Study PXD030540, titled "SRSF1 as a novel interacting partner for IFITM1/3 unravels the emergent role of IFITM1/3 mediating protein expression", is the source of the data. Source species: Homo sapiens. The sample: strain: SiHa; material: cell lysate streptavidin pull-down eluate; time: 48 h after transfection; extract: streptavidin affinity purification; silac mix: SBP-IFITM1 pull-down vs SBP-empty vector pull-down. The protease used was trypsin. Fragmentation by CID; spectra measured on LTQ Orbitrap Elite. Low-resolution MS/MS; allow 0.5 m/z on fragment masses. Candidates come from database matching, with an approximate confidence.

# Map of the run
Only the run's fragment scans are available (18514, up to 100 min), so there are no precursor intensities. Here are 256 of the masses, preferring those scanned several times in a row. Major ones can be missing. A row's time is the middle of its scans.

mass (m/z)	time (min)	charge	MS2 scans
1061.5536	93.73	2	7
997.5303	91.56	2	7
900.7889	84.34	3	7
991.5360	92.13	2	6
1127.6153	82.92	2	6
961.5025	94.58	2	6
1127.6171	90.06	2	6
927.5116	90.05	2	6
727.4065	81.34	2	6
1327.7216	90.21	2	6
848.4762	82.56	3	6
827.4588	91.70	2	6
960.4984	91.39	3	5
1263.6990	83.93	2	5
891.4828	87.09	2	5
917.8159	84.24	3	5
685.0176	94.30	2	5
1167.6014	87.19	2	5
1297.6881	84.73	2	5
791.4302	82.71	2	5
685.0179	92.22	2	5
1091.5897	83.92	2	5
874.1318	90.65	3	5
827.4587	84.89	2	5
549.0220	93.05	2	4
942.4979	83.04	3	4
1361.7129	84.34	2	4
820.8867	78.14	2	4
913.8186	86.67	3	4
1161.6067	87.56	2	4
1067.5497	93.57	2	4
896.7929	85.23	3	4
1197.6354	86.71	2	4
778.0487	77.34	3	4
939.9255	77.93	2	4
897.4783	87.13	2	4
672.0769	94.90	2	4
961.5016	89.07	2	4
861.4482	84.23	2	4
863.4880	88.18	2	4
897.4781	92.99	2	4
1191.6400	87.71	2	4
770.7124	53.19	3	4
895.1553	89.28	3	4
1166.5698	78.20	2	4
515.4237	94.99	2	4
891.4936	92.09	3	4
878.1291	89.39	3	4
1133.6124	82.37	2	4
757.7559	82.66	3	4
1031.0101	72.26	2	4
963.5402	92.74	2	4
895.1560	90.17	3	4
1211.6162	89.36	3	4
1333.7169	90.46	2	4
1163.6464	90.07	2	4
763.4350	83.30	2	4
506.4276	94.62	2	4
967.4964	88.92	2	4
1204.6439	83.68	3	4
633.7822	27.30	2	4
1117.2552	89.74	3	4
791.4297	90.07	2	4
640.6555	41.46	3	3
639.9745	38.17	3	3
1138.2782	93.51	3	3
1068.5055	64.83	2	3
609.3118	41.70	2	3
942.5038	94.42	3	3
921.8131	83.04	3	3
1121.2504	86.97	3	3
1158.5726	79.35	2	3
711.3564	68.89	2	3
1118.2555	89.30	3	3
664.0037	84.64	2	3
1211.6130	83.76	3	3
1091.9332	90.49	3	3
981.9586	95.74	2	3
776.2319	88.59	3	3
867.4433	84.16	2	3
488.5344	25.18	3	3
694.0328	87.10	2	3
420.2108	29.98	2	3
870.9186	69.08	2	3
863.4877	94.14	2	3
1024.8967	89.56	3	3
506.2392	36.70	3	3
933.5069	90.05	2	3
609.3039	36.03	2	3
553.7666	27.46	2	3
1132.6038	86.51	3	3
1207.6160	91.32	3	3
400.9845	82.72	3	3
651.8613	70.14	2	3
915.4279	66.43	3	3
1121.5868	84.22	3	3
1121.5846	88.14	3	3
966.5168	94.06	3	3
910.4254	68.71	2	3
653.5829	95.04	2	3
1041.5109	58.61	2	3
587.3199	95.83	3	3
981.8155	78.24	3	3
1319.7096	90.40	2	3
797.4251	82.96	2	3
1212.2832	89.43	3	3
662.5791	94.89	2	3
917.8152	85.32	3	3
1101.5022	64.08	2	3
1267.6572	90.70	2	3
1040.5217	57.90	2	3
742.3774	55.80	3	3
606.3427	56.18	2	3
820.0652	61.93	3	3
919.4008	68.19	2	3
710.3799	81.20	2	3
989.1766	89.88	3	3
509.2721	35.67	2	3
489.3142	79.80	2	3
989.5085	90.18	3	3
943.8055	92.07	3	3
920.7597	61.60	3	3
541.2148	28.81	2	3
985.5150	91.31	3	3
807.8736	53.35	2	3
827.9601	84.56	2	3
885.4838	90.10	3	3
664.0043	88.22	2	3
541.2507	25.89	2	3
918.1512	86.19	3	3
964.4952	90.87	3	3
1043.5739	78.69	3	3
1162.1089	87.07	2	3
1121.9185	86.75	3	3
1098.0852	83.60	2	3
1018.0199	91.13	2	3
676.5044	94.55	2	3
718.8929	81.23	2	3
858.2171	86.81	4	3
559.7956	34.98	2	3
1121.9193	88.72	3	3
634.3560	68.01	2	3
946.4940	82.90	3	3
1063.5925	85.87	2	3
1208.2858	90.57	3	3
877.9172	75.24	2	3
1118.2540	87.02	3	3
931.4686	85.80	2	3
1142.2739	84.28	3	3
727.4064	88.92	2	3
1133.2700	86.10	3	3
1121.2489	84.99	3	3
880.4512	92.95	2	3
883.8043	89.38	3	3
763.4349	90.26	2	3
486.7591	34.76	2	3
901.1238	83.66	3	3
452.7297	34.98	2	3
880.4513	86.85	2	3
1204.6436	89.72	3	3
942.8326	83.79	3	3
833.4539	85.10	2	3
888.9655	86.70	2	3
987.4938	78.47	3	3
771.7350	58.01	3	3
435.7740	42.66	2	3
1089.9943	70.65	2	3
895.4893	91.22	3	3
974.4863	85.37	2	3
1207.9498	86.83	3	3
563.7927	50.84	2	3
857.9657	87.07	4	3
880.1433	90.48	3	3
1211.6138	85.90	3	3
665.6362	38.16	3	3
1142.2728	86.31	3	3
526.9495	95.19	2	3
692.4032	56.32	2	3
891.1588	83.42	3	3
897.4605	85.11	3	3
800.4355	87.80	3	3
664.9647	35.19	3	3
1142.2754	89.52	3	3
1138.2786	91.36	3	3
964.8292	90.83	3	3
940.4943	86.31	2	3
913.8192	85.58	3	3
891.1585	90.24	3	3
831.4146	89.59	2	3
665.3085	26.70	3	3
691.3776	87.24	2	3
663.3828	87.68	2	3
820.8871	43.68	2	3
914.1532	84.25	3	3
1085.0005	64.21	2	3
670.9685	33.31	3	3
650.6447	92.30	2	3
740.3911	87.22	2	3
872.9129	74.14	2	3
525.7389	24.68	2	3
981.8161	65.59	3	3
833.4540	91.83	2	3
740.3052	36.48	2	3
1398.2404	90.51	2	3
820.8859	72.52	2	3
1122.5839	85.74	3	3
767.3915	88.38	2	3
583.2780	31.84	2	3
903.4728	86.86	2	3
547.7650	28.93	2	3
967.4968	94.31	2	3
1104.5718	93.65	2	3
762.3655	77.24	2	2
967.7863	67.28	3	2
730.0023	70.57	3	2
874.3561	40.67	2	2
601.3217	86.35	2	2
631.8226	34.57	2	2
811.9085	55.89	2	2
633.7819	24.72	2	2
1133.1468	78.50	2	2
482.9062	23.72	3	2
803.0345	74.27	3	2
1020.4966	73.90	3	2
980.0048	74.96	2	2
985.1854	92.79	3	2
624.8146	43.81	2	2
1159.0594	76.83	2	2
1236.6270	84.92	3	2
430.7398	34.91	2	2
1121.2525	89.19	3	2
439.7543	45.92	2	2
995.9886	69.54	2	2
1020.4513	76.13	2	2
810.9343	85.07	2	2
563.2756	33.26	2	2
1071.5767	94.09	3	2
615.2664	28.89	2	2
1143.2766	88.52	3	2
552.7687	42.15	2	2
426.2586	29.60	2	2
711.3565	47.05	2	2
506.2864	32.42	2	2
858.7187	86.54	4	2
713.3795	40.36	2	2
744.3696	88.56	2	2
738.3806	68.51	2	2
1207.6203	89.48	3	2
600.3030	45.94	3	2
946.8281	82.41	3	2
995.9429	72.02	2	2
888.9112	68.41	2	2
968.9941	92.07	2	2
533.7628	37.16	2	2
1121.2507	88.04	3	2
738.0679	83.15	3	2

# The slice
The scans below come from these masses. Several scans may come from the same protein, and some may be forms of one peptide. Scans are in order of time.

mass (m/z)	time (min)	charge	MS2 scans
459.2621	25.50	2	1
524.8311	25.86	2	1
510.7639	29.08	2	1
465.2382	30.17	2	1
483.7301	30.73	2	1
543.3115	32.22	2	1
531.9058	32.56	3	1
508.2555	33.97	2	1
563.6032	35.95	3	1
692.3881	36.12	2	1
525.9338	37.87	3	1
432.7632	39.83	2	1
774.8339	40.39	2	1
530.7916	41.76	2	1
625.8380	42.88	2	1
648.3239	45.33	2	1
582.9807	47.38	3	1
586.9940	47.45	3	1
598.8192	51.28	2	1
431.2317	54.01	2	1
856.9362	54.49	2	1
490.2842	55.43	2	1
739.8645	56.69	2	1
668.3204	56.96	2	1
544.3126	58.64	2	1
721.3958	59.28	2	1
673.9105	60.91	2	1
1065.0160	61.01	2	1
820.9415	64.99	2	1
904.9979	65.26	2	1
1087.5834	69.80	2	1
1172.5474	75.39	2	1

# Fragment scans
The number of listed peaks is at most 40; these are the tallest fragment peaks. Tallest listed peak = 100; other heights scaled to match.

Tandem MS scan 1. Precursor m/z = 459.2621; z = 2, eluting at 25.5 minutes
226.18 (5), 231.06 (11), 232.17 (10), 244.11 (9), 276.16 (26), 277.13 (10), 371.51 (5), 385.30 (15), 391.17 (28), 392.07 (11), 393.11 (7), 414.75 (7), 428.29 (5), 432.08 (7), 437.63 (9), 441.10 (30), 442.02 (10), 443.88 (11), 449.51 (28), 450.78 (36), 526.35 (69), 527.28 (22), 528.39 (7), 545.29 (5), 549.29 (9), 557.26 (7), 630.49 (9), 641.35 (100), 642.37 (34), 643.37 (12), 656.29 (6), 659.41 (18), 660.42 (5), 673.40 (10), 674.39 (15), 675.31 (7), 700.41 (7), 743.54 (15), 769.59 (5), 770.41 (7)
Peak labels:
* 276.16 = y2 +EK
* 545.29 = y4 +RI
* 674.39 = y5 +E
* 244.11 = b2 +RS
* 656.29 = y5-18
* 226.18 = b2-18
* 675.31 = y5 isotope
Leading candidate: RSERIEK (0.55); alternatively PFQLVTGR (0.05)

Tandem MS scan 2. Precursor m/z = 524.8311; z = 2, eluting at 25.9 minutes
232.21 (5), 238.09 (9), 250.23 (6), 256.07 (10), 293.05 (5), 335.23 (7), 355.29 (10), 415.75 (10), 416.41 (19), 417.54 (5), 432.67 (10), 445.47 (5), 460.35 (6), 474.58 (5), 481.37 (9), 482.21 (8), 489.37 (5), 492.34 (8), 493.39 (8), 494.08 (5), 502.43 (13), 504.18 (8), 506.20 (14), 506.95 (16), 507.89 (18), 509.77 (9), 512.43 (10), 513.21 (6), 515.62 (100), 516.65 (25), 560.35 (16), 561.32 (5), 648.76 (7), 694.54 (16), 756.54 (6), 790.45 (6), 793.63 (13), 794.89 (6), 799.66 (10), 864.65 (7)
Peak labels:
* 250.23 = y2 +PK(+6)
* 560.35 = y6
* 694.54 = y7 +K(+6)
* 793.63 = y8 +V
* 864.65 = y9 +A
* 481.37 = y10^2+ +P
* 256.07 = b3 +SPA
* 355.29 = b4 +V
* 489.37 = b5 +K(+6)
* 799.66 = b9
* 238.09 = b3-18
* 515.62 = parent-18^2+
* 561.32 = y6 isotope
Leading candidate: SPAVK(+6)PAAAPK(+6) (0.99)

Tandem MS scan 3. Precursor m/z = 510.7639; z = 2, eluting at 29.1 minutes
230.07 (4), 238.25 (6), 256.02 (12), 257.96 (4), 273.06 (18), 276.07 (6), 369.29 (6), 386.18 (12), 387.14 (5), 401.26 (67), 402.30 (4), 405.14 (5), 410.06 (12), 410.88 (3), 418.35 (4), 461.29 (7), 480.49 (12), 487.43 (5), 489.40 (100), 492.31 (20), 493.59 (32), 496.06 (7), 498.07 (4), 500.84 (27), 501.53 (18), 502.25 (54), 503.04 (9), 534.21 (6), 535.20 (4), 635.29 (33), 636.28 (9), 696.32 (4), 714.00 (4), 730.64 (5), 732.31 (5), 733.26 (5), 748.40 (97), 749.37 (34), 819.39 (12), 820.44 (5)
Peak labels:
* 276.07 = y2 +EK
* 405.14 = y3 +E
* 534.21 = y4 +E
* 635.29 = y5 +T
* 748.40 = y6 +L
* 273.06 = b2 +TK(carb)
* 386.18 = b3 +L
* 256.02 = b2-17
* 369.29 = b3-17
* 501.53 = parent-18^2+
* 636.28 = y5 isotope
* 749.37 = y6 isotope
Leading candidate: TK(carb)LTEEEK (0.90)

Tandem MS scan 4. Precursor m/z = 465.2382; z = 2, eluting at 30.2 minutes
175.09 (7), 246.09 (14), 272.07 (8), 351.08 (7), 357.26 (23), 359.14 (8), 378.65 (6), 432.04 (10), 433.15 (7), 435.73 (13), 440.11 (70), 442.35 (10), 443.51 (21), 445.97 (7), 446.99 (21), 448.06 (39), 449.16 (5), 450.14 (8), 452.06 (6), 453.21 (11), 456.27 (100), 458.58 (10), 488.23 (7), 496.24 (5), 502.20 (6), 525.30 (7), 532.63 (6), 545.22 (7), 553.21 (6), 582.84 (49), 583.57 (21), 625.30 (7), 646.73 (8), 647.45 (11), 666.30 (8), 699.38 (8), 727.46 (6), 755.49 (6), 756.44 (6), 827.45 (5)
Peak labels:
* 175.09 = y1 +R
* 246.09 = y2 +A
* 359.14 = y3 +I
* 488.23 = y4 +E
* 357.26 = y6^2+ +PQ
* 442.35 = b4
* 755.49 = b7 +EIA
* 553.21 = b5-18
* 666.30 = b6-18
* 456.27 = parent-18^2+
Leading candidate: ESPQEIAR (0.75); alternatively ETQDLPAR (0.15)

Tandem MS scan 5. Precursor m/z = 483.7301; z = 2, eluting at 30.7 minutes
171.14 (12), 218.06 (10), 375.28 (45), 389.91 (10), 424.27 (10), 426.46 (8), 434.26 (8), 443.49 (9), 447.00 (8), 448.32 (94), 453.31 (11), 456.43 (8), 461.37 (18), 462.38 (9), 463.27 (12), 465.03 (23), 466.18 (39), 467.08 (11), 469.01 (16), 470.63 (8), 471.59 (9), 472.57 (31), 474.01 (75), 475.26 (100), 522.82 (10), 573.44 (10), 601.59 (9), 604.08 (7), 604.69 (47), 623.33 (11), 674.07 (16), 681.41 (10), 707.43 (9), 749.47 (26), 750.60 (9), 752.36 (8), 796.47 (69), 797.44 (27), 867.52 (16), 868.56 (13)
Peak labels:
* 218.06 = y2 +AK
* 681.41 = y6
* 796.47 = y7 +D
* 867.52 = y8 +A
* 434.26 = y8^2+
* 171.14 = b2 +VA
* 749.47 = b7
* 463.27 = y4-17
* 750.60 = b7 isotope
* 797.44 = y7 isotope
Leading candidate: VADNSFDAK (0.99)

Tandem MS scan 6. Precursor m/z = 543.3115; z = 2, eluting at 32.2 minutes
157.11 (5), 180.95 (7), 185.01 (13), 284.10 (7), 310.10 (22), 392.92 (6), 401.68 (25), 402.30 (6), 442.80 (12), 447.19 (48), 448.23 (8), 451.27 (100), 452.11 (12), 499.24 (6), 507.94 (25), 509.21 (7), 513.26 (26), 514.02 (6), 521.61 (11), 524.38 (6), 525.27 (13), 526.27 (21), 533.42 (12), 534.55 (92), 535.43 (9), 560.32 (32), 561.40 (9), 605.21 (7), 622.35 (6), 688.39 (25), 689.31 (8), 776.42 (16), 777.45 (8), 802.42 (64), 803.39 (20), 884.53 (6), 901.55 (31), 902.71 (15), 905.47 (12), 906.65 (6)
Peak labels:
* 310.10 = y2 +ER(+6)
* 447.19 = y3 +H
* 560.32 = y4 +L
* 688.39 = y5 +Q
* 802.42 = y6 +N
* 401.68 = y6^2+
* 901.55 = y7 +V
* 451.27 = y7^2+
* 507.94 = y8^2+ +L
* 185.01 = b2 +AL
* 284.10 = b3 +V
* 526.27 = b5 +NQ
* 776.42 = b7 +LH
* 905.47 = b8 +E
* 884.53 = y7-17
* 509.21 = b5-17
* 622.35 = b6-17
* 157.11 = a2
* 534.55 = parent-18^2+
* 448.23 = y3 isotope
* 561.40 = y4 isotope
* 689.31 = y5 isotope
* 777.45 = b7 isotope
* 803.39 = y6 isotope
* 902.71 = y7 isotope
* 906.65 = b8 isotope
Leading candidate: ALVNQLHER(+6) (0.99)

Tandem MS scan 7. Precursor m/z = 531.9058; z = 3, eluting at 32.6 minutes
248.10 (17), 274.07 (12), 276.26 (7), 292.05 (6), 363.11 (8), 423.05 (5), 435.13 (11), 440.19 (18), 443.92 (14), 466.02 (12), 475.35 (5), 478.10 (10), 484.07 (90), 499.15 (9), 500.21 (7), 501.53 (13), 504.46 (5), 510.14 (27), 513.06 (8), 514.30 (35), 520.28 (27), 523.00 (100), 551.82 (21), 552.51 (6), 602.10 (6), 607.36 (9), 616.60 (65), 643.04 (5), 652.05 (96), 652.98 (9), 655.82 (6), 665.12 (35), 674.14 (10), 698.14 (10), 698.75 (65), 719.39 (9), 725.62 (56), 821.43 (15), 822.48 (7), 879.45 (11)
Peak labels:
* 248.10 = y2 +TK
* 443.92 = y8^2+
* 501.53 = y9^2+ +D
* 551.82 = y10^2+ +T
* 652.05 = y12^2+ +AE
* 725.62 = y13^2+ +F
* 484.07 = y13^3+
* 513.06 = y14^3+ +S
* 292.05 = b3 +GSF
* 674.14 = b13^2+
* 274.07 = b3-18
* 607.36 = b12-18^2+ or y11-18^2+
* 616.60 = y11^2+ or b12^2+
Leading candidate: GSFAETDEHTGVDTK (0.99)

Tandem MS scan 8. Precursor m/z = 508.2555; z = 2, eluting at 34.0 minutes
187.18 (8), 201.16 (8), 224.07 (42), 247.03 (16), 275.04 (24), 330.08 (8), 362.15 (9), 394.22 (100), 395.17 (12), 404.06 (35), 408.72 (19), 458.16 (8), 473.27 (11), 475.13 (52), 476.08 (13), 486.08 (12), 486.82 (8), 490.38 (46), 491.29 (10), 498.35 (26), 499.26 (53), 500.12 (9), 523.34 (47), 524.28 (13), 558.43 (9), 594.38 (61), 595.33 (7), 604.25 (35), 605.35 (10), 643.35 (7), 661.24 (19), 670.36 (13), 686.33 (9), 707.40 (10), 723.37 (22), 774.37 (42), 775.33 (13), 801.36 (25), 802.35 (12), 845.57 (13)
Peak labels:
* 224.07 = y2 +AK(+6)
* 394.22 = y4 +GI
* 523.34 = y5 +E
* 594.38 = y6 +A
* 723.37 = y7 +E
* 362.15 = y7^2+
* 275.04 = b2-18
* 404.06 = b3-18
* 475.13 = b4-18
* 604.25 = b5-18
* 661.24 = b6-18
* 774.37 = b7-18
* 499.26 = parent-18^2+
* 395.17 = y4 isotope
* 476.08 = b4-18 isotope
* 524.28 = y5 isotope
* 595.33 = y6 isotope
* 605.35 = b5-18 isotope
* 775.33 = b7-18 isotope
Leading candidate: EYEAEGIAK(+6) (0.99)

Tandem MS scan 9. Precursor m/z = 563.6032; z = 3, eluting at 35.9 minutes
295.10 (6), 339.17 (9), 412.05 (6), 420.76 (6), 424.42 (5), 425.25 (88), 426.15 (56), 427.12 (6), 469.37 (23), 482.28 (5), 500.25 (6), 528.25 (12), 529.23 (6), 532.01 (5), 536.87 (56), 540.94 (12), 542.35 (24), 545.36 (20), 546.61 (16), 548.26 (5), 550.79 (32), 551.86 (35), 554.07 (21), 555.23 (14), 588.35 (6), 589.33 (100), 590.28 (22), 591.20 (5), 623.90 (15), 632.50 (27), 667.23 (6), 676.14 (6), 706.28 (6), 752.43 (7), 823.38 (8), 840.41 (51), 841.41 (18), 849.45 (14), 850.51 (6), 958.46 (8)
Peak labels:
* 339.17 = y3 +SAR(+6)
* 589.33 = y5 +YS
* 295.10 = y5^2+
* 752.43 = y6 +Y
* 849.45 = y7 +P
* 425.25 = y7^2+
* 482.28 = y8^2+ +N
* 840.41 = b7
* 420.76 = b7^2+
* 469.37 = b8^2+ +P
* 550.79 = b9^2+ +Y
* 632.50 = b10^2+ +Y
* 823.38 = b7-17
* 590.28 = y5 isotope
* 841.41 = b7 isotope
* 850.51 = y7 isotope
Leading candidate: K(+6)FEEEGNPYYSSAR(+6) (0.90)

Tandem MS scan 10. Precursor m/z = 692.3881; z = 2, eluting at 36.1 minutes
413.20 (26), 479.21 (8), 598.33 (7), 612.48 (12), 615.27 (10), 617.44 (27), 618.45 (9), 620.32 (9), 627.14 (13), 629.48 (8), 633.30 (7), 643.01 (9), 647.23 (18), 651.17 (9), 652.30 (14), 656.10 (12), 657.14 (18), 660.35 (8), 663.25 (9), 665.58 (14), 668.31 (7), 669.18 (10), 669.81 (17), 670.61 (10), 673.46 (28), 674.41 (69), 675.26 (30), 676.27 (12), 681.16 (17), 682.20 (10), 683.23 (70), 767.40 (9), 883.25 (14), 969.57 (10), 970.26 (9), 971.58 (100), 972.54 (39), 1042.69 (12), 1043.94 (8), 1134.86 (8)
Peak labels:
* 617.44 = y6
* 971.58 = y10
* 1042.69 = y11 +A
* 657.14 = y14^2+ +QAA
* 413.20 = b5
* 668.31 = b8 +PAS
* 767.40 = b9 +V
* 1134.86 = b13
* 683.23 = parent-18^2+
* 618.45 = y6 isotope
* 972.54 = y10 isotope
Leading candidate: AQAAAPASVPAQAPK(+6) (0.75)

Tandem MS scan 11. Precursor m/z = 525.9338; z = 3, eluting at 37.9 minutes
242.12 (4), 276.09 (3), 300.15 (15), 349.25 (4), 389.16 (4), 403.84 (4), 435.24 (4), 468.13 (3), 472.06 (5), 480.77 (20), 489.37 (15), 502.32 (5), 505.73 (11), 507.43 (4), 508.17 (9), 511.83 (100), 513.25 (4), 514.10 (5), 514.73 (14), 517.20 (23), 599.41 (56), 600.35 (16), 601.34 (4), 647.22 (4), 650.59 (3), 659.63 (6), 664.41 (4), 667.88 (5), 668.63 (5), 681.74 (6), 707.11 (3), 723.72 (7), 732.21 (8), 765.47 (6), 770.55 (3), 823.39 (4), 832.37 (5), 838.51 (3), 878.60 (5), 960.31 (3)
Peak labels:
* 276.09 = y2 +EK
* 389.16 = y3 +L
* 502.32 = y4 +L
* 599.41 = y5 +P
* 300.15 = y5^2+
* 770.55 = y6 +K(carb)
* 667.88 = y10^2+
* 732.21 = y11^2+ +K
* 242.12 = b2 +LK
* 403.84 = b6^2+
* 489.37 = b7^2+ +K(carb)
* 513.25 = b4-18
* 514.73 = y8-17^2+ or y8-18^2+
* 600.35 = y5 isotope
Leading candidate: LKEC(cam)C(cam)DK(carb)PLLEK (0.90)

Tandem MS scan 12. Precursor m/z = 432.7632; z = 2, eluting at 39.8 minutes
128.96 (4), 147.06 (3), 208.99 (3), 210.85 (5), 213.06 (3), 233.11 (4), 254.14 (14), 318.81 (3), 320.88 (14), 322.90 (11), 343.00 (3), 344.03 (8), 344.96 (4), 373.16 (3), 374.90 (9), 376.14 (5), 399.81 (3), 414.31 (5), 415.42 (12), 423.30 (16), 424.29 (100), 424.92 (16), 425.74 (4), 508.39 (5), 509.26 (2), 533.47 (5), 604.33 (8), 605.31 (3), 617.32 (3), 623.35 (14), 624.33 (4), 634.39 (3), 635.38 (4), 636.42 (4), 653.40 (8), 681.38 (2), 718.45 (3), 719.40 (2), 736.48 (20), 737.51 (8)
Peak labels:
* 147.06 = y1 +K
* 508.39 = y4 +FLT
* 623.35 = y5 +D
* 736.48 = y6 +I
* 617.32 = b5
* 624.33 = y5 isotope
* 737.51 = y6 isotope
Leading candidate: KIDFLTK (0.85); alternatively KFVTELK (0.10)

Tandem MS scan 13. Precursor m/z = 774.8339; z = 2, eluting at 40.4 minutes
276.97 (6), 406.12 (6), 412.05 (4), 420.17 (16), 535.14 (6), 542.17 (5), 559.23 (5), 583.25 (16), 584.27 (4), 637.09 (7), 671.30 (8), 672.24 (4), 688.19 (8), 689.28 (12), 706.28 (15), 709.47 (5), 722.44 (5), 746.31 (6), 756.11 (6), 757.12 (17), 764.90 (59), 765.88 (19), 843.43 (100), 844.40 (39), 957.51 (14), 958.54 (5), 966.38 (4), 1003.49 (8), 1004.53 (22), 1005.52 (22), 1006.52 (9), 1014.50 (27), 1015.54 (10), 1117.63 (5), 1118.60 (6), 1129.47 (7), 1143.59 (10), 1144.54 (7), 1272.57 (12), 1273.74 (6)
Peak labels:
* 420.17 = y4
* 583.25 = y5 +Y
* 746.31 = y6 +Y
* 843.43 = y7 +P
* 957.51 = y8 +N
* 1014.50 = y9 +G
* 1143.59 = y10 +E
* 1272.57 = y11 +E
* 637.09 = y11^2+
* 406.12 = b3 +FEE
* 535.14 = b4 +E
* 706.28 = b6 +GN
* 966.38 = b8 +PY
* 1129.47 = b9 +Y
* 688.19 = b6-18
* 689.28 = b6-17
* 584.27 = y5 isotope
* 844.40 = y7 isotope
* 958.54 = y8 isotope
* 1015.54 = y9 isotope
* 1144.54 = y10 isotope
* 1273.74 = y11 isotope
Leading candidate: FEEEGNPYYSSAR (0.99)

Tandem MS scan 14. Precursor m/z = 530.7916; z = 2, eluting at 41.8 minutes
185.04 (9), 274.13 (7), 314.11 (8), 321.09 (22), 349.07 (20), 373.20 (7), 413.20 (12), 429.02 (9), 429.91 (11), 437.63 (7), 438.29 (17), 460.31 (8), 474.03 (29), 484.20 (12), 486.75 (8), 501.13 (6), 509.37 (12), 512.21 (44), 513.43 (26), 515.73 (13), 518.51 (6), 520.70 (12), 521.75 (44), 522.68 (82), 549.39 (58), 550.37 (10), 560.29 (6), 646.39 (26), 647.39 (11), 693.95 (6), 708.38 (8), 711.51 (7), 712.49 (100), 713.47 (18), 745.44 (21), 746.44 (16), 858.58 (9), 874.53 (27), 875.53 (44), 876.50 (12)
Peak labels:
* 549.39 = y5
* 712.49 = y6 +Y
* 875.53 = y7 +Y
* 438.29 = y7^2+
* 474.03 = y8^2+ +A
* 349.07 = b4
* 512.21 = b5 +Y
* 708.38 = b7 +PV
* 858.58 = y7-17
* 321.09 = a4
* 484.20 = a5
* 521.75 = parent-18^2+
* 522.68 = parent-17^2+
* 550.37 = y5 isotope
* 713.47 = y6 isotope
* 876.50 = y7 isotope
Leading candidate: GGAYYPVTVK(+6) (0.99)

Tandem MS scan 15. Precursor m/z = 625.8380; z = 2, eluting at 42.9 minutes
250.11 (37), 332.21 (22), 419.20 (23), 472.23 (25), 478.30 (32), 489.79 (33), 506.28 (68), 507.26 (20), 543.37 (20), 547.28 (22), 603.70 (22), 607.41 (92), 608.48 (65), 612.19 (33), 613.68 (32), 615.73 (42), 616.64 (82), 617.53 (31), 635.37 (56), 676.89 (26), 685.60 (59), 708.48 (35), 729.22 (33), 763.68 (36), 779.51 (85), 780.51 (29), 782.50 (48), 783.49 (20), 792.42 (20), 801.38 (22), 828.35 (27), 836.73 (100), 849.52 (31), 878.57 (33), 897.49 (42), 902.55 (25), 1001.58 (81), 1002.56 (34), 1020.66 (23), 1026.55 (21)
Peak labels:
* 708.48 = y6
* 779.51 = y7 +A
* 878.57 = y8 +V
* 1020.66 = y10 +AA
* 472.23 = b5
* 543.37 = b6 +A
* 902.55 = b9 +C(cam)AQ
* 1001.58 = b10 +V
* 332.21 = y3-17
* 616.64 = parent-18^2+
* 780.51 = y7 isotope
* 1002.56 = b10 isotope
Leading candidate: MVAAVAC(cam)AQVPK(+6) (0.99)

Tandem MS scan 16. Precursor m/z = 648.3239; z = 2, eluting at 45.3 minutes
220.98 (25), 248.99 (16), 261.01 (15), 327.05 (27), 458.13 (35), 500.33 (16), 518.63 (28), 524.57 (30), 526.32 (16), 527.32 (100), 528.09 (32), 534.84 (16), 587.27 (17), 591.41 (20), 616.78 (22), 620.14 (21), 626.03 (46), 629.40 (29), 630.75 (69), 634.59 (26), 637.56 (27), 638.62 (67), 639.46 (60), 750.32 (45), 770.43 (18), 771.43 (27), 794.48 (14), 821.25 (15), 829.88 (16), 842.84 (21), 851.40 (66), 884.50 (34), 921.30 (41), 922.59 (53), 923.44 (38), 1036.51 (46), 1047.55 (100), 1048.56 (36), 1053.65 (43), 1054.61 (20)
Peak labels:
* 327.05 = y3 +SSK(+6)
* 458.13 = y4 +M
* 770.43 = y7 +QAI
* 884.50 = y8 +N
* 1047.55 = y9 +Y
* 524.57 = y9^2+
* 248.99 = b2 +TF
* 526.32 = b4 +YN
* 821.25 = b7-17
* 220.98 = a2
* 1048.56 = y9 isotope
Leading candidate: TFYNQAIMSSK(+6) (0.99)

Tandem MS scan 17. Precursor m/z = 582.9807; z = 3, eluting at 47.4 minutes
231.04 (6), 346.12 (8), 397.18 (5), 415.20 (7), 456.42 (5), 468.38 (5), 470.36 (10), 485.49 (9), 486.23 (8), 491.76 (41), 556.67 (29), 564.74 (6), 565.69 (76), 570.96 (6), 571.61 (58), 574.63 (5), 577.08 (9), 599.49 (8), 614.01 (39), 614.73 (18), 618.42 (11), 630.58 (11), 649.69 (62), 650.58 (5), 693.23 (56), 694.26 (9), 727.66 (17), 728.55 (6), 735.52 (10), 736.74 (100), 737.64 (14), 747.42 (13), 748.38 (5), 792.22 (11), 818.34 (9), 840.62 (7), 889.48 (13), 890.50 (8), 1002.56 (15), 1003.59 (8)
Peak labels:
* 470.36 = y4
* 599.49 = y5 +E
* 727.66 = y6 +K
* 840.62 = y7 +L
* 456.42 = y8^2+ +A
* 556.67 = y10^2+ +EA
* 614.01 = y11^2+ +D
* 649.69 = y12^2+ +A
* 693.23 = y13^2+ +S
* 736.74 = y14^2+ +S
* 346.12 = b3-17
* 618.42 = b6-18
* 747.42 = b7-18
* 818.34 = b8-18
* 889.48 = b9-18
* 1002.56 = b10-18
* 630.58 = b12-18^2+
* 735.52 = b14-18^2+
* 792.22 = b15-18^2+
* 491.76 = y9^2+ or y14^3+
* 577.08 = parent-18^3+
* 728.55 = y6 isotope
* 890.50 = b9-18 isotope
* 1003.59 = b10-18 isotope
Leading candidate: QFSSADEAALKEPIIK (0.99)

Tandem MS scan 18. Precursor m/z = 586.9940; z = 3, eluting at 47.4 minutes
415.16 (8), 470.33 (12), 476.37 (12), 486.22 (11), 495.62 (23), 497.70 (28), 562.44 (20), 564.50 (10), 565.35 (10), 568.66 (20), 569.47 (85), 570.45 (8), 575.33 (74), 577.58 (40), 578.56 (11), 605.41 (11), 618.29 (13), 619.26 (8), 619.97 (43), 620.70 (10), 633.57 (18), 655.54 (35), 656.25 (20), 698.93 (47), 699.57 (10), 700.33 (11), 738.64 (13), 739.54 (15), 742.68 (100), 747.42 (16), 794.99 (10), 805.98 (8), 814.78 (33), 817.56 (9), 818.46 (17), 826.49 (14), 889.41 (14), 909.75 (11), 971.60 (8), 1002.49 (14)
Against scan 17, this peptide measures about 12.04 Da heavier. Shifted by that mass, divided by the ion's charge: that scan's y6 to 739.54, y10^2+ to 562.44, y11^2+ to 619.97, y12^2+ to 655.54, y13^2+ to 698.93.
Peak labels:
* 476.37 = y4
* 605.41 = y5 +E
* 739.54 = y6 +K(+6)
* 562.44 = y10^2+
* 619.97 = y11^2+ +D
* 655.54 = y12^2+ +A
* 698.93 = y13^2+ +S
* 742.68 = y14^2+ +S
* 495.62 = y14^3+
* 577.58 = b11^2+
* 618.29 = b6-18
* 889.41 = b9-18
* 1002.49 = b10-18
* 794.99 = b15-18^2+
* 747.42 = b14^2+ or b7-18
Leading candidate: QFSSADEAALK(+6)EPIIK(+6) (0.99)

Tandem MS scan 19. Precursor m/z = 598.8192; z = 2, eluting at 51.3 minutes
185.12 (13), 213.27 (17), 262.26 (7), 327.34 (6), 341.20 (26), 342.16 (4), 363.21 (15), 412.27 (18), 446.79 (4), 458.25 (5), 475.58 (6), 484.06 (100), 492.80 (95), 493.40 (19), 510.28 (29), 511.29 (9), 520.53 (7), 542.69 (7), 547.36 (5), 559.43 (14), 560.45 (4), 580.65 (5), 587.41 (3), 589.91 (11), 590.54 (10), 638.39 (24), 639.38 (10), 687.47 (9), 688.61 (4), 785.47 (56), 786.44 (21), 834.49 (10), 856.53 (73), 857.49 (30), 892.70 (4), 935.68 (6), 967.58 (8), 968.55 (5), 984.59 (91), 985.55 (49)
Peak labels:
* 262.26 = y2 +DK
* 363.21 = y3 +T
* 510.28 = y4 +F
* 638.39 = y5 +Q
* 785.47 = y6 +F
* 856.53 = y7 +A
* 984.59 = y8 +Q
* 492.80 = y8^2+
* 213.27 = b2 +LV
* 341.20 = b3 +Q
* 412.27 = b4 +A
* 559.43 = b5 +F
* 687.47 = b6 +Q
* 834.49 = b7 +F
* 935.68 = b8 +T
* 967.58 = y8-17
* 484.06 = y8-18^2+
* 185.12 = a2
* 589.91 = parent-18^2+
* 511.29 = y4 isotope
* 560.45 = b5 isotope
* 639.38 = y5 isotope
* 688.61 = b6 isotope
* 786.44 = y6 isotope
* 857.49 = y7 isotope
* 968.55 = y8-17 isotope
* 985.55 = y8 isotope
Leading candidate: LVQAFQFTDK (0.99)

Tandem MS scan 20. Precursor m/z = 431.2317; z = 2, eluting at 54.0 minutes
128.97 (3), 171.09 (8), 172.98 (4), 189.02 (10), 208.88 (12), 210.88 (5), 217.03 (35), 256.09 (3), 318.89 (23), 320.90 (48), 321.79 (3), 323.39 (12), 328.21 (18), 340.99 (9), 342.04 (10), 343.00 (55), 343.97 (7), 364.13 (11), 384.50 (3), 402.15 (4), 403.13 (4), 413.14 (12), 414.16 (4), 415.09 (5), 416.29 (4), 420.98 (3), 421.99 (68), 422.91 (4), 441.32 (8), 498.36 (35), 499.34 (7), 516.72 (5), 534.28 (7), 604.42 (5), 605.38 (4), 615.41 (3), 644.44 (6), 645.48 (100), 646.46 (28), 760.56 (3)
Peak labels:
* 328.21 = y2 +FR(+6)
* 441.32 = y3 +I
* 498.36 = y4 +G
* 645.48 = y5 +F
* 323.39 = y5^2+
* 760.56 = y6 +D
* 217.03 = b2 +TD
* 364.13 = b3 +F
* 534.28 = b5 +GI
* 403.13 = b4-18
* 189.02 = a2
* 421.99 = parent-18^2+
* 499.34 = y4 isotope
* 646.46 = y5 isotope
Leading candidate: TDFGIFR(+6) (0.99)

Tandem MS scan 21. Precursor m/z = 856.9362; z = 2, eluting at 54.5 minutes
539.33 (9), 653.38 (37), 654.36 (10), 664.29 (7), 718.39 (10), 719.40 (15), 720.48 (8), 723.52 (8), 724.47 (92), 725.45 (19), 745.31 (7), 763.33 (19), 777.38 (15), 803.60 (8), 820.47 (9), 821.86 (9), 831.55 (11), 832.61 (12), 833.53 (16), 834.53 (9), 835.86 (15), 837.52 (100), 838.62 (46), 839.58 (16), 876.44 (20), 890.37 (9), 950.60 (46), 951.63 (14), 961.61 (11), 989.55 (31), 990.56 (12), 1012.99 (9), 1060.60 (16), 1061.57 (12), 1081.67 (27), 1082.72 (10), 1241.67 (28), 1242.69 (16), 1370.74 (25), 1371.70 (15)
Peak labels:
* 539.33 = y5
* 653.38 = y6 +N
* 724.47 = y7 +A
* 837.52 = y8 +I
* 950.60 = y9 +I
* 1081.67 = y10 +M
* 1241.67 = y11 +C(cam)
* 1370.74 = y12 +E
* 763.33 = b7
* 876.44 = b8 +I
* 989.55 = b9 +I
* 1060.60 = b10 +A
* 820.47 = y8-17
* 745.31 = b7-18
* 654.36 = y6 isotope
* 725.45 = y7 isotope
* 838.62 = y8 isotope
* 951.63 = y9 isotope
* 990.56 = b9 isotope
* 1061.57 = b10 isotope
* 1082.72 = y10 isotope
* 1242.69 = y11 isotope
* 1371.70 = y12 isotope
Leading candidate: VSGVEC(cam)MIIANDATVK(+6) (0.99)

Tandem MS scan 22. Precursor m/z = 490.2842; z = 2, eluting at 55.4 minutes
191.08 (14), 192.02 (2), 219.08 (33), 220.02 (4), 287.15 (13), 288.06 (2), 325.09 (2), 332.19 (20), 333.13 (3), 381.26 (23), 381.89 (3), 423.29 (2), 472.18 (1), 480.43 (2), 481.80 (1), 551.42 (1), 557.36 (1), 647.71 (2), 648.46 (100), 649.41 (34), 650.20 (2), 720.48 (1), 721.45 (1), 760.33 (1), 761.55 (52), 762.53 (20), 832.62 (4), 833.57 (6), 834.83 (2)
Peak labels:
* 423.29 = y3 +YLK
* 648.46 = y5 +PQ
* 761.55 = y6 +L
* 381.26 = y6^2+
* 832.62 = y7 +A
* 219.08 = b2 +FA
* 332.19 = b3 +L
* 557.36 = b5 +PQ
* 720.48 = b6 +Y
* 833.57 = b7 +L
* 191.08 = a2
* 649.41 = y5 isotope
* 762.53 = y6 isotope
Leading candidate: FALPQYLK (0.99)

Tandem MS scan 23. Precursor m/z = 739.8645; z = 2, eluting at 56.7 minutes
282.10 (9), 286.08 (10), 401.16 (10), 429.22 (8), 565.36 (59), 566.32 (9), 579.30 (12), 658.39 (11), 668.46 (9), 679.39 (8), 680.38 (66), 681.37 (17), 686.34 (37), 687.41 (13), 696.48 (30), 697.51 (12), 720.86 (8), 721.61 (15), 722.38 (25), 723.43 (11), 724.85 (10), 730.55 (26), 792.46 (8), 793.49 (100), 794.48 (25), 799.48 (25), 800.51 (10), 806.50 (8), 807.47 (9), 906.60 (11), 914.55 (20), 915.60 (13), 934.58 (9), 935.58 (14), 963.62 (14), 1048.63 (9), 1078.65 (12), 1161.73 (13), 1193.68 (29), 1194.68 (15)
Peak labels:
* 565.36 = y5
* 680.38 = y6 +D
* 793.49 = y7 +I
* 906.60 = y8 +I
* 963.62 = y9 +G
* 1078.65 = y10 +D
* 1193.68 = y11 +D
* 401.16 = b3 +VWD
* 686.34 = b6 +DGI
* 799.48 = b7 +I
* 914.55 = b8 +D
* 668.46 = b6-18
* 658.39 = a6
* 566.32 = y5 isotope
* 681.37 = y6 isotope
* 687.41 = b6 isotope
* 794.48 = y7 isotope
* 800.51 = b7 isotope
* 915.60 = b8 isotope
* 1194.68 = y11 isotope
Leading candidate: VWDDGIIDPADTR(+6) (0.99)

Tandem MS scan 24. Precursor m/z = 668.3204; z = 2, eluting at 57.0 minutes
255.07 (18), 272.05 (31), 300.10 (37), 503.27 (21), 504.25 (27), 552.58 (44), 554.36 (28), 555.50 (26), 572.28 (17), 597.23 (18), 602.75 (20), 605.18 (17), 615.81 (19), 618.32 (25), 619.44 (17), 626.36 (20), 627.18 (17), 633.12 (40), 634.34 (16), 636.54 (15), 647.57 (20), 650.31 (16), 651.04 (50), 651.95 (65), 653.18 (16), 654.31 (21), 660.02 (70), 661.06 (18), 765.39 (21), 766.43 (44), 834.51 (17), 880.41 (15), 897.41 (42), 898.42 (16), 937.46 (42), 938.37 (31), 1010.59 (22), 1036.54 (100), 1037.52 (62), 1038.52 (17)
Peak labels: nothing assigned
Leading candidate: no confident match

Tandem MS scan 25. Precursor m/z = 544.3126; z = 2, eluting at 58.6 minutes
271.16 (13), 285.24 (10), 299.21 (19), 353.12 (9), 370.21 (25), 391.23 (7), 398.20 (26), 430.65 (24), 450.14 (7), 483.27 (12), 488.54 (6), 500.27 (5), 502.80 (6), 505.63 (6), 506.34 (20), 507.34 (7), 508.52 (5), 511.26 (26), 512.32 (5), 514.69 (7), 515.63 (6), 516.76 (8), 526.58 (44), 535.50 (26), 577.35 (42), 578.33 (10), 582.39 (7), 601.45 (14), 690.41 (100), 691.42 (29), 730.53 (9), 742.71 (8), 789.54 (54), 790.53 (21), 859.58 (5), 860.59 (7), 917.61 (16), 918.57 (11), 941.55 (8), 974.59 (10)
Peak labels:
* 391.23 = y3 +IMK
* 917.61 = y8
* 941.55 = b9
* 535.50 = parent-18^2+
* 918.57 = y8 isotope
Leading candidate: VAPETKAIMK (0.75)

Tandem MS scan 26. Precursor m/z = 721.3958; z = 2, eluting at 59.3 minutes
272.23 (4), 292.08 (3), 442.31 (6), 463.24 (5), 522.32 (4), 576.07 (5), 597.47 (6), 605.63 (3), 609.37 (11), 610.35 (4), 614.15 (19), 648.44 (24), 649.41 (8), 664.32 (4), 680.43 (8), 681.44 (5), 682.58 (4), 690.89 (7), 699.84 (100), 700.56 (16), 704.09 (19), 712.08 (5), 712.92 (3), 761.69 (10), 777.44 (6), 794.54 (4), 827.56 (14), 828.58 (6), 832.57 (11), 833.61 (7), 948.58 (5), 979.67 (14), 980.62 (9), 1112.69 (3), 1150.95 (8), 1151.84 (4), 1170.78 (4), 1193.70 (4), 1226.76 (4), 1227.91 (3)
Compared with scan 22, the neutral mass is about 462.22 Da heavier. Recurring here: scan 22's y5, y6 and y7. Shifted by that mass: that scan's b2 to 681.44 (b5 here), b3 to 794.54 (b6 here).
Peak labels:
* 648.44 = y5
* 761.69 = y6 +L
* 832.57 = y7 +A
* 979.67 = y8 +F
* 576.07 = y9^2+ +K(carb)
* 292.08 = b2 +YQ
* 463.24 = b3 +K(carb)
* 610.35 = b4 +F
* 681.44 = b5 +A
* 794.54 = b6 +L
* 664.32 = b5-17
* 777.44 = b6-17
* 649.41 = y5 isotope
* 833.61 = y7 isotope
* 980.62 = y8 isotope
Leading candidate: YQK(carb)FALPQYLK (0.90)

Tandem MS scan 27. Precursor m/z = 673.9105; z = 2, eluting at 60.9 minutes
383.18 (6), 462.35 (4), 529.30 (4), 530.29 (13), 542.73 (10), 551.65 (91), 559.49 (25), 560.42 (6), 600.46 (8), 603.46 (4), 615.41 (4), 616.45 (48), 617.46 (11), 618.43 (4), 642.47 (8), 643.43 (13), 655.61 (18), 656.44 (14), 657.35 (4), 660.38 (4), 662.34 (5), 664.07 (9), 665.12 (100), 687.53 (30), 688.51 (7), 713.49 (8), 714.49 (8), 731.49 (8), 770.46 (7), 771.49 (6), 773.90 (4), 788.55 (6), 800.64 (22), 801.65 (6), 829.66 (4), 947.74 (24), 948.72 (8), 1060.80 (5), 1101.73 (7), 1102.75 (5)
Peak labels:
* 462.35 = y4
* 559.49 = y5 +P
* 616.45 = y6 +G
* 687.53 = y7 +A
* 800.64 = y8 +L
* 947.74 = y9 +F
* 1060.80 = y10 +I
* 660.38 = b6
* 731.49 = b7 +A
* 788.55 = b8 +G
* 383.18 = b4-17
* 529.30 = b5-18
* 530.29 = b5-17
* 642.47 = b6-18
* 643.43 = b6-17
* 713.49 = b7-18
* 770.46 = b8-18
* 665.12 = parent-18^2+
* 560.42 = y5 isotope
* 617.46 = y6 isotope
* 688.51 = y7 isotope
* 801.65 = y8 isotope
* 948.72 = y9 isotope
Leading candidate: QGTIFLAGPPLVK(+6) (0.99)

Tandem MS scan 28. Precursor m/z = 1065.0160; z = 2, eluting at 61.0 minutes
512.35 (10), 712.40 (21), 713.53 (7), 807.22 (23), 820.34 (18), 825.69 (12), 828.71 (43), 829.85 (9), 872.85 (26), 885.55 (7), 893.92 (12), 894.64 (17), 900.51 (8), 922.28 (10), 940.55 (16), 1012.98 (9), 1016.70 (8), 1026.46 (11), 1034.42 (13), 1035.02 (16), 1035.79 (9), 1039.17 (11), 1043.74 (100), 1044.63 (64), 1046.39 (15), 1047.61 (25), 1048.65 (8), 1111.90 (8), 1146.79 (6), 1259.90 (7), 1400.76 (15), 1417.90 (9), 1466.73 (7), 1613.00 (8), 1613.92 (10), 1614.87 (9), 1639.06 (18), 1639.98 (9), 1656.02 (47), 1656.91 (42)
Peak labels:
* 512.35 = y4
* 712.40 = y6 +SL
* 825.69 = y7 +I
* 940.55 = y8 +D
* 1656.02 = y14
* 828.71 = y14^2+
* 893.92 = y15^2+ +M
* 1417.90 = b13
* 1400.76 = b13-17
* 713.53 = y6 isotope
* 1656.91 = y14 isotope
Leading candidate: ATAVMPDGQFK(carb)DISLSDYK (0.35)

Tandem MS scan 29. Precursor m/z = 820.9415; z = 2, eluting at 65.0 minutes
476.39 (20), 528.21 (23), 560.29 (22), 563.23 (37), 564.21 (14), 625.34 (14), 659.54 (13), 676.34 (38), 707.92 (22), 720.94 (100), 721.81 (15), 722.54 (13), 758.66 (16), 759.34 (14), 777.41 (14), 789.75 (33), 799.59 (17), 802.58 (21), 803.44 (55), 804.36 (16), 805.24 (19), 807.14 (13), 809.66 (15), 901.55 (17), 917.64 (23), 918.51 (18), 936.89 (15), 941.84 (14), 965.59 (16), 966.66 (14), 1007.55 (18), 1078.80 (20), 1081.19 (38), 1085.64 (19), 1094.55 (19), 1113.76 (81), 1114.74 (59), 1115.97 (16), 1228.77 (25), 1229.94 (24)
Peak labels:
* 476.39 = y4
* 563.23 = y5 +S
* 676.34 = y6 +L
* 789.75 = y7 +L
* 917.64 = y8 +Q
* 1113.76 = y10 +PV
* 1228.77 = y11 +D
* 528.21 = b6
* 625.34 = b7 +P
* 965.59 = b10 +VQL
* 1078.80 = b11 +L
* 659.54 = y6-17
* 564.21 = y5 isotope
* 1114.74 = y10 isotope
* 1229.94 = y11 isotope
Leading candidate: LGGGQDPVQLLSGFPR (0.99)

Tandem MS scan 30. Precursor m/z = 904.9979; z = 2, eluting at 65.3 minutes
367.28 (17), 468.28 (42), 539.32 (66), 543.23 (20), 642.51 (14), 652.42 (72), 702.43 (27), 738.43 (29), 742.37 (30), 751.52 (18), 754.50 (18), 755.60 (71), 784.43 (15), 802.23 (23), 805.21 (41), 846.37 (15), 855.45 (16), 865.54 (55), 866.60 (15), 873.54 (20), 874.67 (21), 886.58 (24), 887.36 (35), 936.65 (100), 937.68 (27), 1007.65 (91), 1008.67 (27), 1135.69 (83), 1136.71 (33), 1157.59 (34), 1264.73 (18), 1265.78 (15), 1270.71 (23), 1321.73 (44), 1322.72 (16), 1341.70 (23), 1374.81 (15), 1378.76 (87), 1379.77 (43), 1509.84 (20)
Peak labels:
* 367.28 = y3 +ITK(+6)
* 468.28 = y4 +T
* 539.32 = y5 +A
* 652.42 = y6 +L
* 751.52 = y7 +V
* 865.54 = y8 +N
* 936.65 = y9 +A
* 1007.65 = y10 +A
* 1135.69 = y11 +Q
* 1264.73 = y12 +E
* 1321.73 = y13 +G
* 1378.76 = y14 +G
* 1509.84 = y15 +M
* 755.60 = y15^2+
* 805.21 = y16^2+ +V
* 802.23 = b8
* 873.54 = b9 +A
* 1157.59 = b12 +ANV
* 1270.71 = b13 +L
* 1341.70 = b14 +A
* 784.43 = b8-18
* 855.45 = b9-18
* 866.60 = y8 isotope
* 937.68 = y9 isotope
* 1008.67 = y10 isotope
* 1136.71 = y11 isotope
* 1265.78 = y12 isotope
* 1322.72 = y13 isotope
* 1379.77 = y14 isotope
Leading candidate: ISVMGGEQAANVLATITK(+6) (0.99)

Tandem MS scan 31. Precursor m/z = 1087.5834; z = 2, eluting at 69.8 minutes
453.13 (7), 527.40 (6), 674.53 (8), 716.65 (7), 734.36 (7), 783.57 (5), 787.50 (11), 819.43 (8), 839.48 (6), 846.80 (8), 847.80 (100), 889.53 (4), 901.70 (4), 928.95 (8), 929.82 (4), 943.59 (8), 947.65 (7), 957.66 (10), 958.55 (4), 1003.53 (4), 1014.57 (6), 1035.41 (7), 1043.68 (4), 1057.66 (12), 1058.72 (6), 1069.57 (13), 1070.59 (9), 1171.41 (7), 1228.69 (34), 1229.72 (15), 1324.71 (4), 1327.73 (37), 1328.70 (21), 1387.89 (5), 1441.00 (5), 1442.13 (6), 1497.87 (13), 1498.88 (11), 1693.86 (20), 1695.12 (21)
Peak labels:
* 527.40 = y5
* 674.53 = y6 +F
* 787.50 = y7 +L
* 943.59 = y9 +GV
* 1057.66 = y10 +N
* 1228.69 = y12 +GN
* 1327.73 = y13 +V
* 1497.87 = y15 +GI
* 1693.86 = y17 +PV
* 847.80 = y17^2+
* 928.95 = y18^2+ +Y
* 957.66 = y19^2+ +G
* 734.36 = b7
* 1003.53 = b10 +IVG
* 1387.89 = b14
* 819.43 = a8
* 1058.72 = y10 isotope
* 1229.72 = y12 isotope
* 1328.70 = y13 isotope
* 1498.88 = y15 isotope
Leading candidate: IFGYPVGIVGNNGVLFSESAK(+6) (0.99)

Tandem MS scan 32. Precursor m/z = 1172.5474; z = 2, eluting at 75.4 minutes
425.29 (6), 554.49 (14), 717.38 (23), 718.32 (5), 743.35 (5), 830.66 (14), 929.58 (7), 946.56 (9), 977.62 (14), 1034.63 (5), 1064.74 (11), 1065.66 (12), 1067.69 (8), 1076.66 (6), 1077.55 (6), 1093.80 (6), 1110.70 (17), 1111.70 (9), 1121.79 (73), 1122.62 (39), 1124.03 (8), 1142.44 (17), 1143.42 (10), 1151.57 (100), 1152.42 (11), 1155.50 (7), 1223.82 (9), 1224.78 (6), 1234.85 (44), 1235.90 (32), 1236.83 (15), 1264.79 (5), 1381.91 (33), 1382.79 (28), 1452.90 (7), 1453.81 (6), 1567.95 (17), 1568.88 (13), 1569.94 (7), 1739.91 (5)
Peak labels:
* 425.29 = y3 +YSR
* 554.49 = y4 +E
* 717.38 = y5 +Y
* 830.66 = y6 +L
* 977.62 = y7 +F
* 1064.74 = y8 +S
* 1121.79 = y9 +G
* 1234.85 = y10 +L
* 1381.91 = y11 +F
* 1452.90 = y12 +A
* 1567.95 = y13 +D
* 1110.70 = b9
* 1223.82 = b10 +L
* 946.56 = b8-17
* 1093.80 = b9-17
* 1076.66 = b18-18^2+
* 718.32 = y5 isotope
* 1111.70 = b9 isotope
* 1122.62 = y9 isotope
* 1224.78 = b10 isotope
* 1235.90 = y10 isotope
* 1382.79 = y11 isotope
* 1453.81 = y12 isotope
* 1568.88 = y13 isotope
Leading candidate: NYQEAK(carb)DAFLGSFLYEYSR (0.85)

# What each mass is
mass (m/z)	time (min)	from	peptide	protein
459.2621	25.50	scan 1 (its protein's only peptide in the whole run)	RSERIEK (uncertain)	CAMTA1, if the peptide is right (rests on one peptide)
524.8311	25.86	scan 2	SPAVK(+6)PAAAPK(+6)	NOLC1
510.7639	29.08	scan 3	TK(carb)LTEEEK	CSN1S2 of Bos taurus, a contaminant
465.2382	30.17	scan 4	ESPQEIAR (uncertain)	-
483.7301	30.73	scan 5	VADNSFDAK	NOLC1
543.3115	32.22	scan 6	ALVNQLHER(+6)	MCCC2
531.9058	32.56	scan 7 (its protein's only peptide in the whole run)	GSFAETDEHTGVDTK	FAM9C (rests on one peptide)
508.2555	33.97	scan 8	EYEAEGIAK(+6)	MCCC2
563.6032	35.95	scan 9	K(+6)FEEEGNPYYSSAR(+6)	MCCC2
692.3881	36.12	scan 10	AQAAAPASVPAQAPK(+6) (uncertain)	RPL29, if the peptide is right
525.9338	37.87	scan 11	LKEC(cam)C(cam)DK(carb)PLLEK	ALB of Bos taurus, a contaminant
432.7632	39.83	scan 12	KIDFLTK	-
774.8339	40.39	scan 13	FEEEGNPYYSSAR	MCCC2
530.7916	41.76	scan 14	GGAYYPVTVK(+6)	MCCC2
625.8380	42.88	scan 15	MVAAVAC(cam)AQVPK(+6)	MCCC2
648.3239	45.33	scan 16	TFYNQAIMSSK(+6)	MCCC2
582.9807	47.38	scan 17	QFSSADEAALKEPIIK	MCCC2
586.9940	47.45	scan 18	QFSSADEAALK(+6)EPIIK(+6)	MCCC2
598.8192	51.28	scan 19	LVQAFQFTDK	PRDX1
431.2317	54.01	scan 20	TDFGIFR(+6)	MCCC2
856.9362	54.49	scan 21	VSGVEC(cam)MIIANDATVK(+6)	MCCC2
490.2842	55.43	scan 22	FALPQYLK	CSN1S2 of Bos taurus, a contaminant
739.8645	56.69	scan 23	VWDDGIIDPADTR(+6)	MCCC2
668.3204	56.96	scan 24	not assigned	-
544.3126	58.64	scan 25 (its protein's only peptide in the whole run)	VAPETKAIMK (uncertain)	CPZ, if the peptide is right (rests on one peptide)
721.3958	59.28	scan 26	YQK(carb)FALPQYLK	CSN1S2 of Bos taurus, a contaminant
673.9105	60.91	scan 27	QGTIFLAGPPLVK(+6)	MCCC2
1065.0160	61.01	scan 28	ATAVMPDGQFK(carb)DISLSDYK (only a guess)	PRDX1, if the peptide is right
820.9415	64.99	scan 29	LGGGQDPVQLLSGFPR	UBXN1
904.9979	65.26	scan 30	ISVMGGEQAANVLATITK(+6)	MCCC2
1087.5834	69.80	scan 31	IFGYPVGIVGNNGVLFSESAK(+6)	MCCC2
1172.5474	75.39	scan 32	NYQEAK(carb)DAFLGSFLYEYSR	ALB of Bos taurus, a contaminant

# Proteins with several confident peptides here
- Scans 2 and 5: 2 peptides of Nucleolar and coiled-body phosphoprotein 1 (NOLC1, Q14978). These scans cover residues 397-407 and 639-647 of its 699 residues.
- Scans 3, 22 and 26: 3 peptides of Alpha-S2-casein (CSN1S2, P02663, Bos taurus), a common contaminant. These scans cover residues 166-173 and 186-196 of its 222 residues.
- Scans 6, 8, 9, 13, 14, 15, 16, 17, 18, 20, 21, 23, 27, 30 and 31: 14 peptides of Methylcrotonoyl-CoA carboxylase beta chain, mitochondrial (MCCC2, Q9HCC0). These scans cover residues 51-59, 126-151, 194-204, 236-248, 362-382, 412-420, 425-436, 470-487, 496-538 and 556-562 of its 563 residues.
- Scans 11 and 32: 2 peptides of Albumin (ALB, P02769, Bos taurus), a common contaminant. These scans cover residues 298-309 and 341-359 of its 607 residues.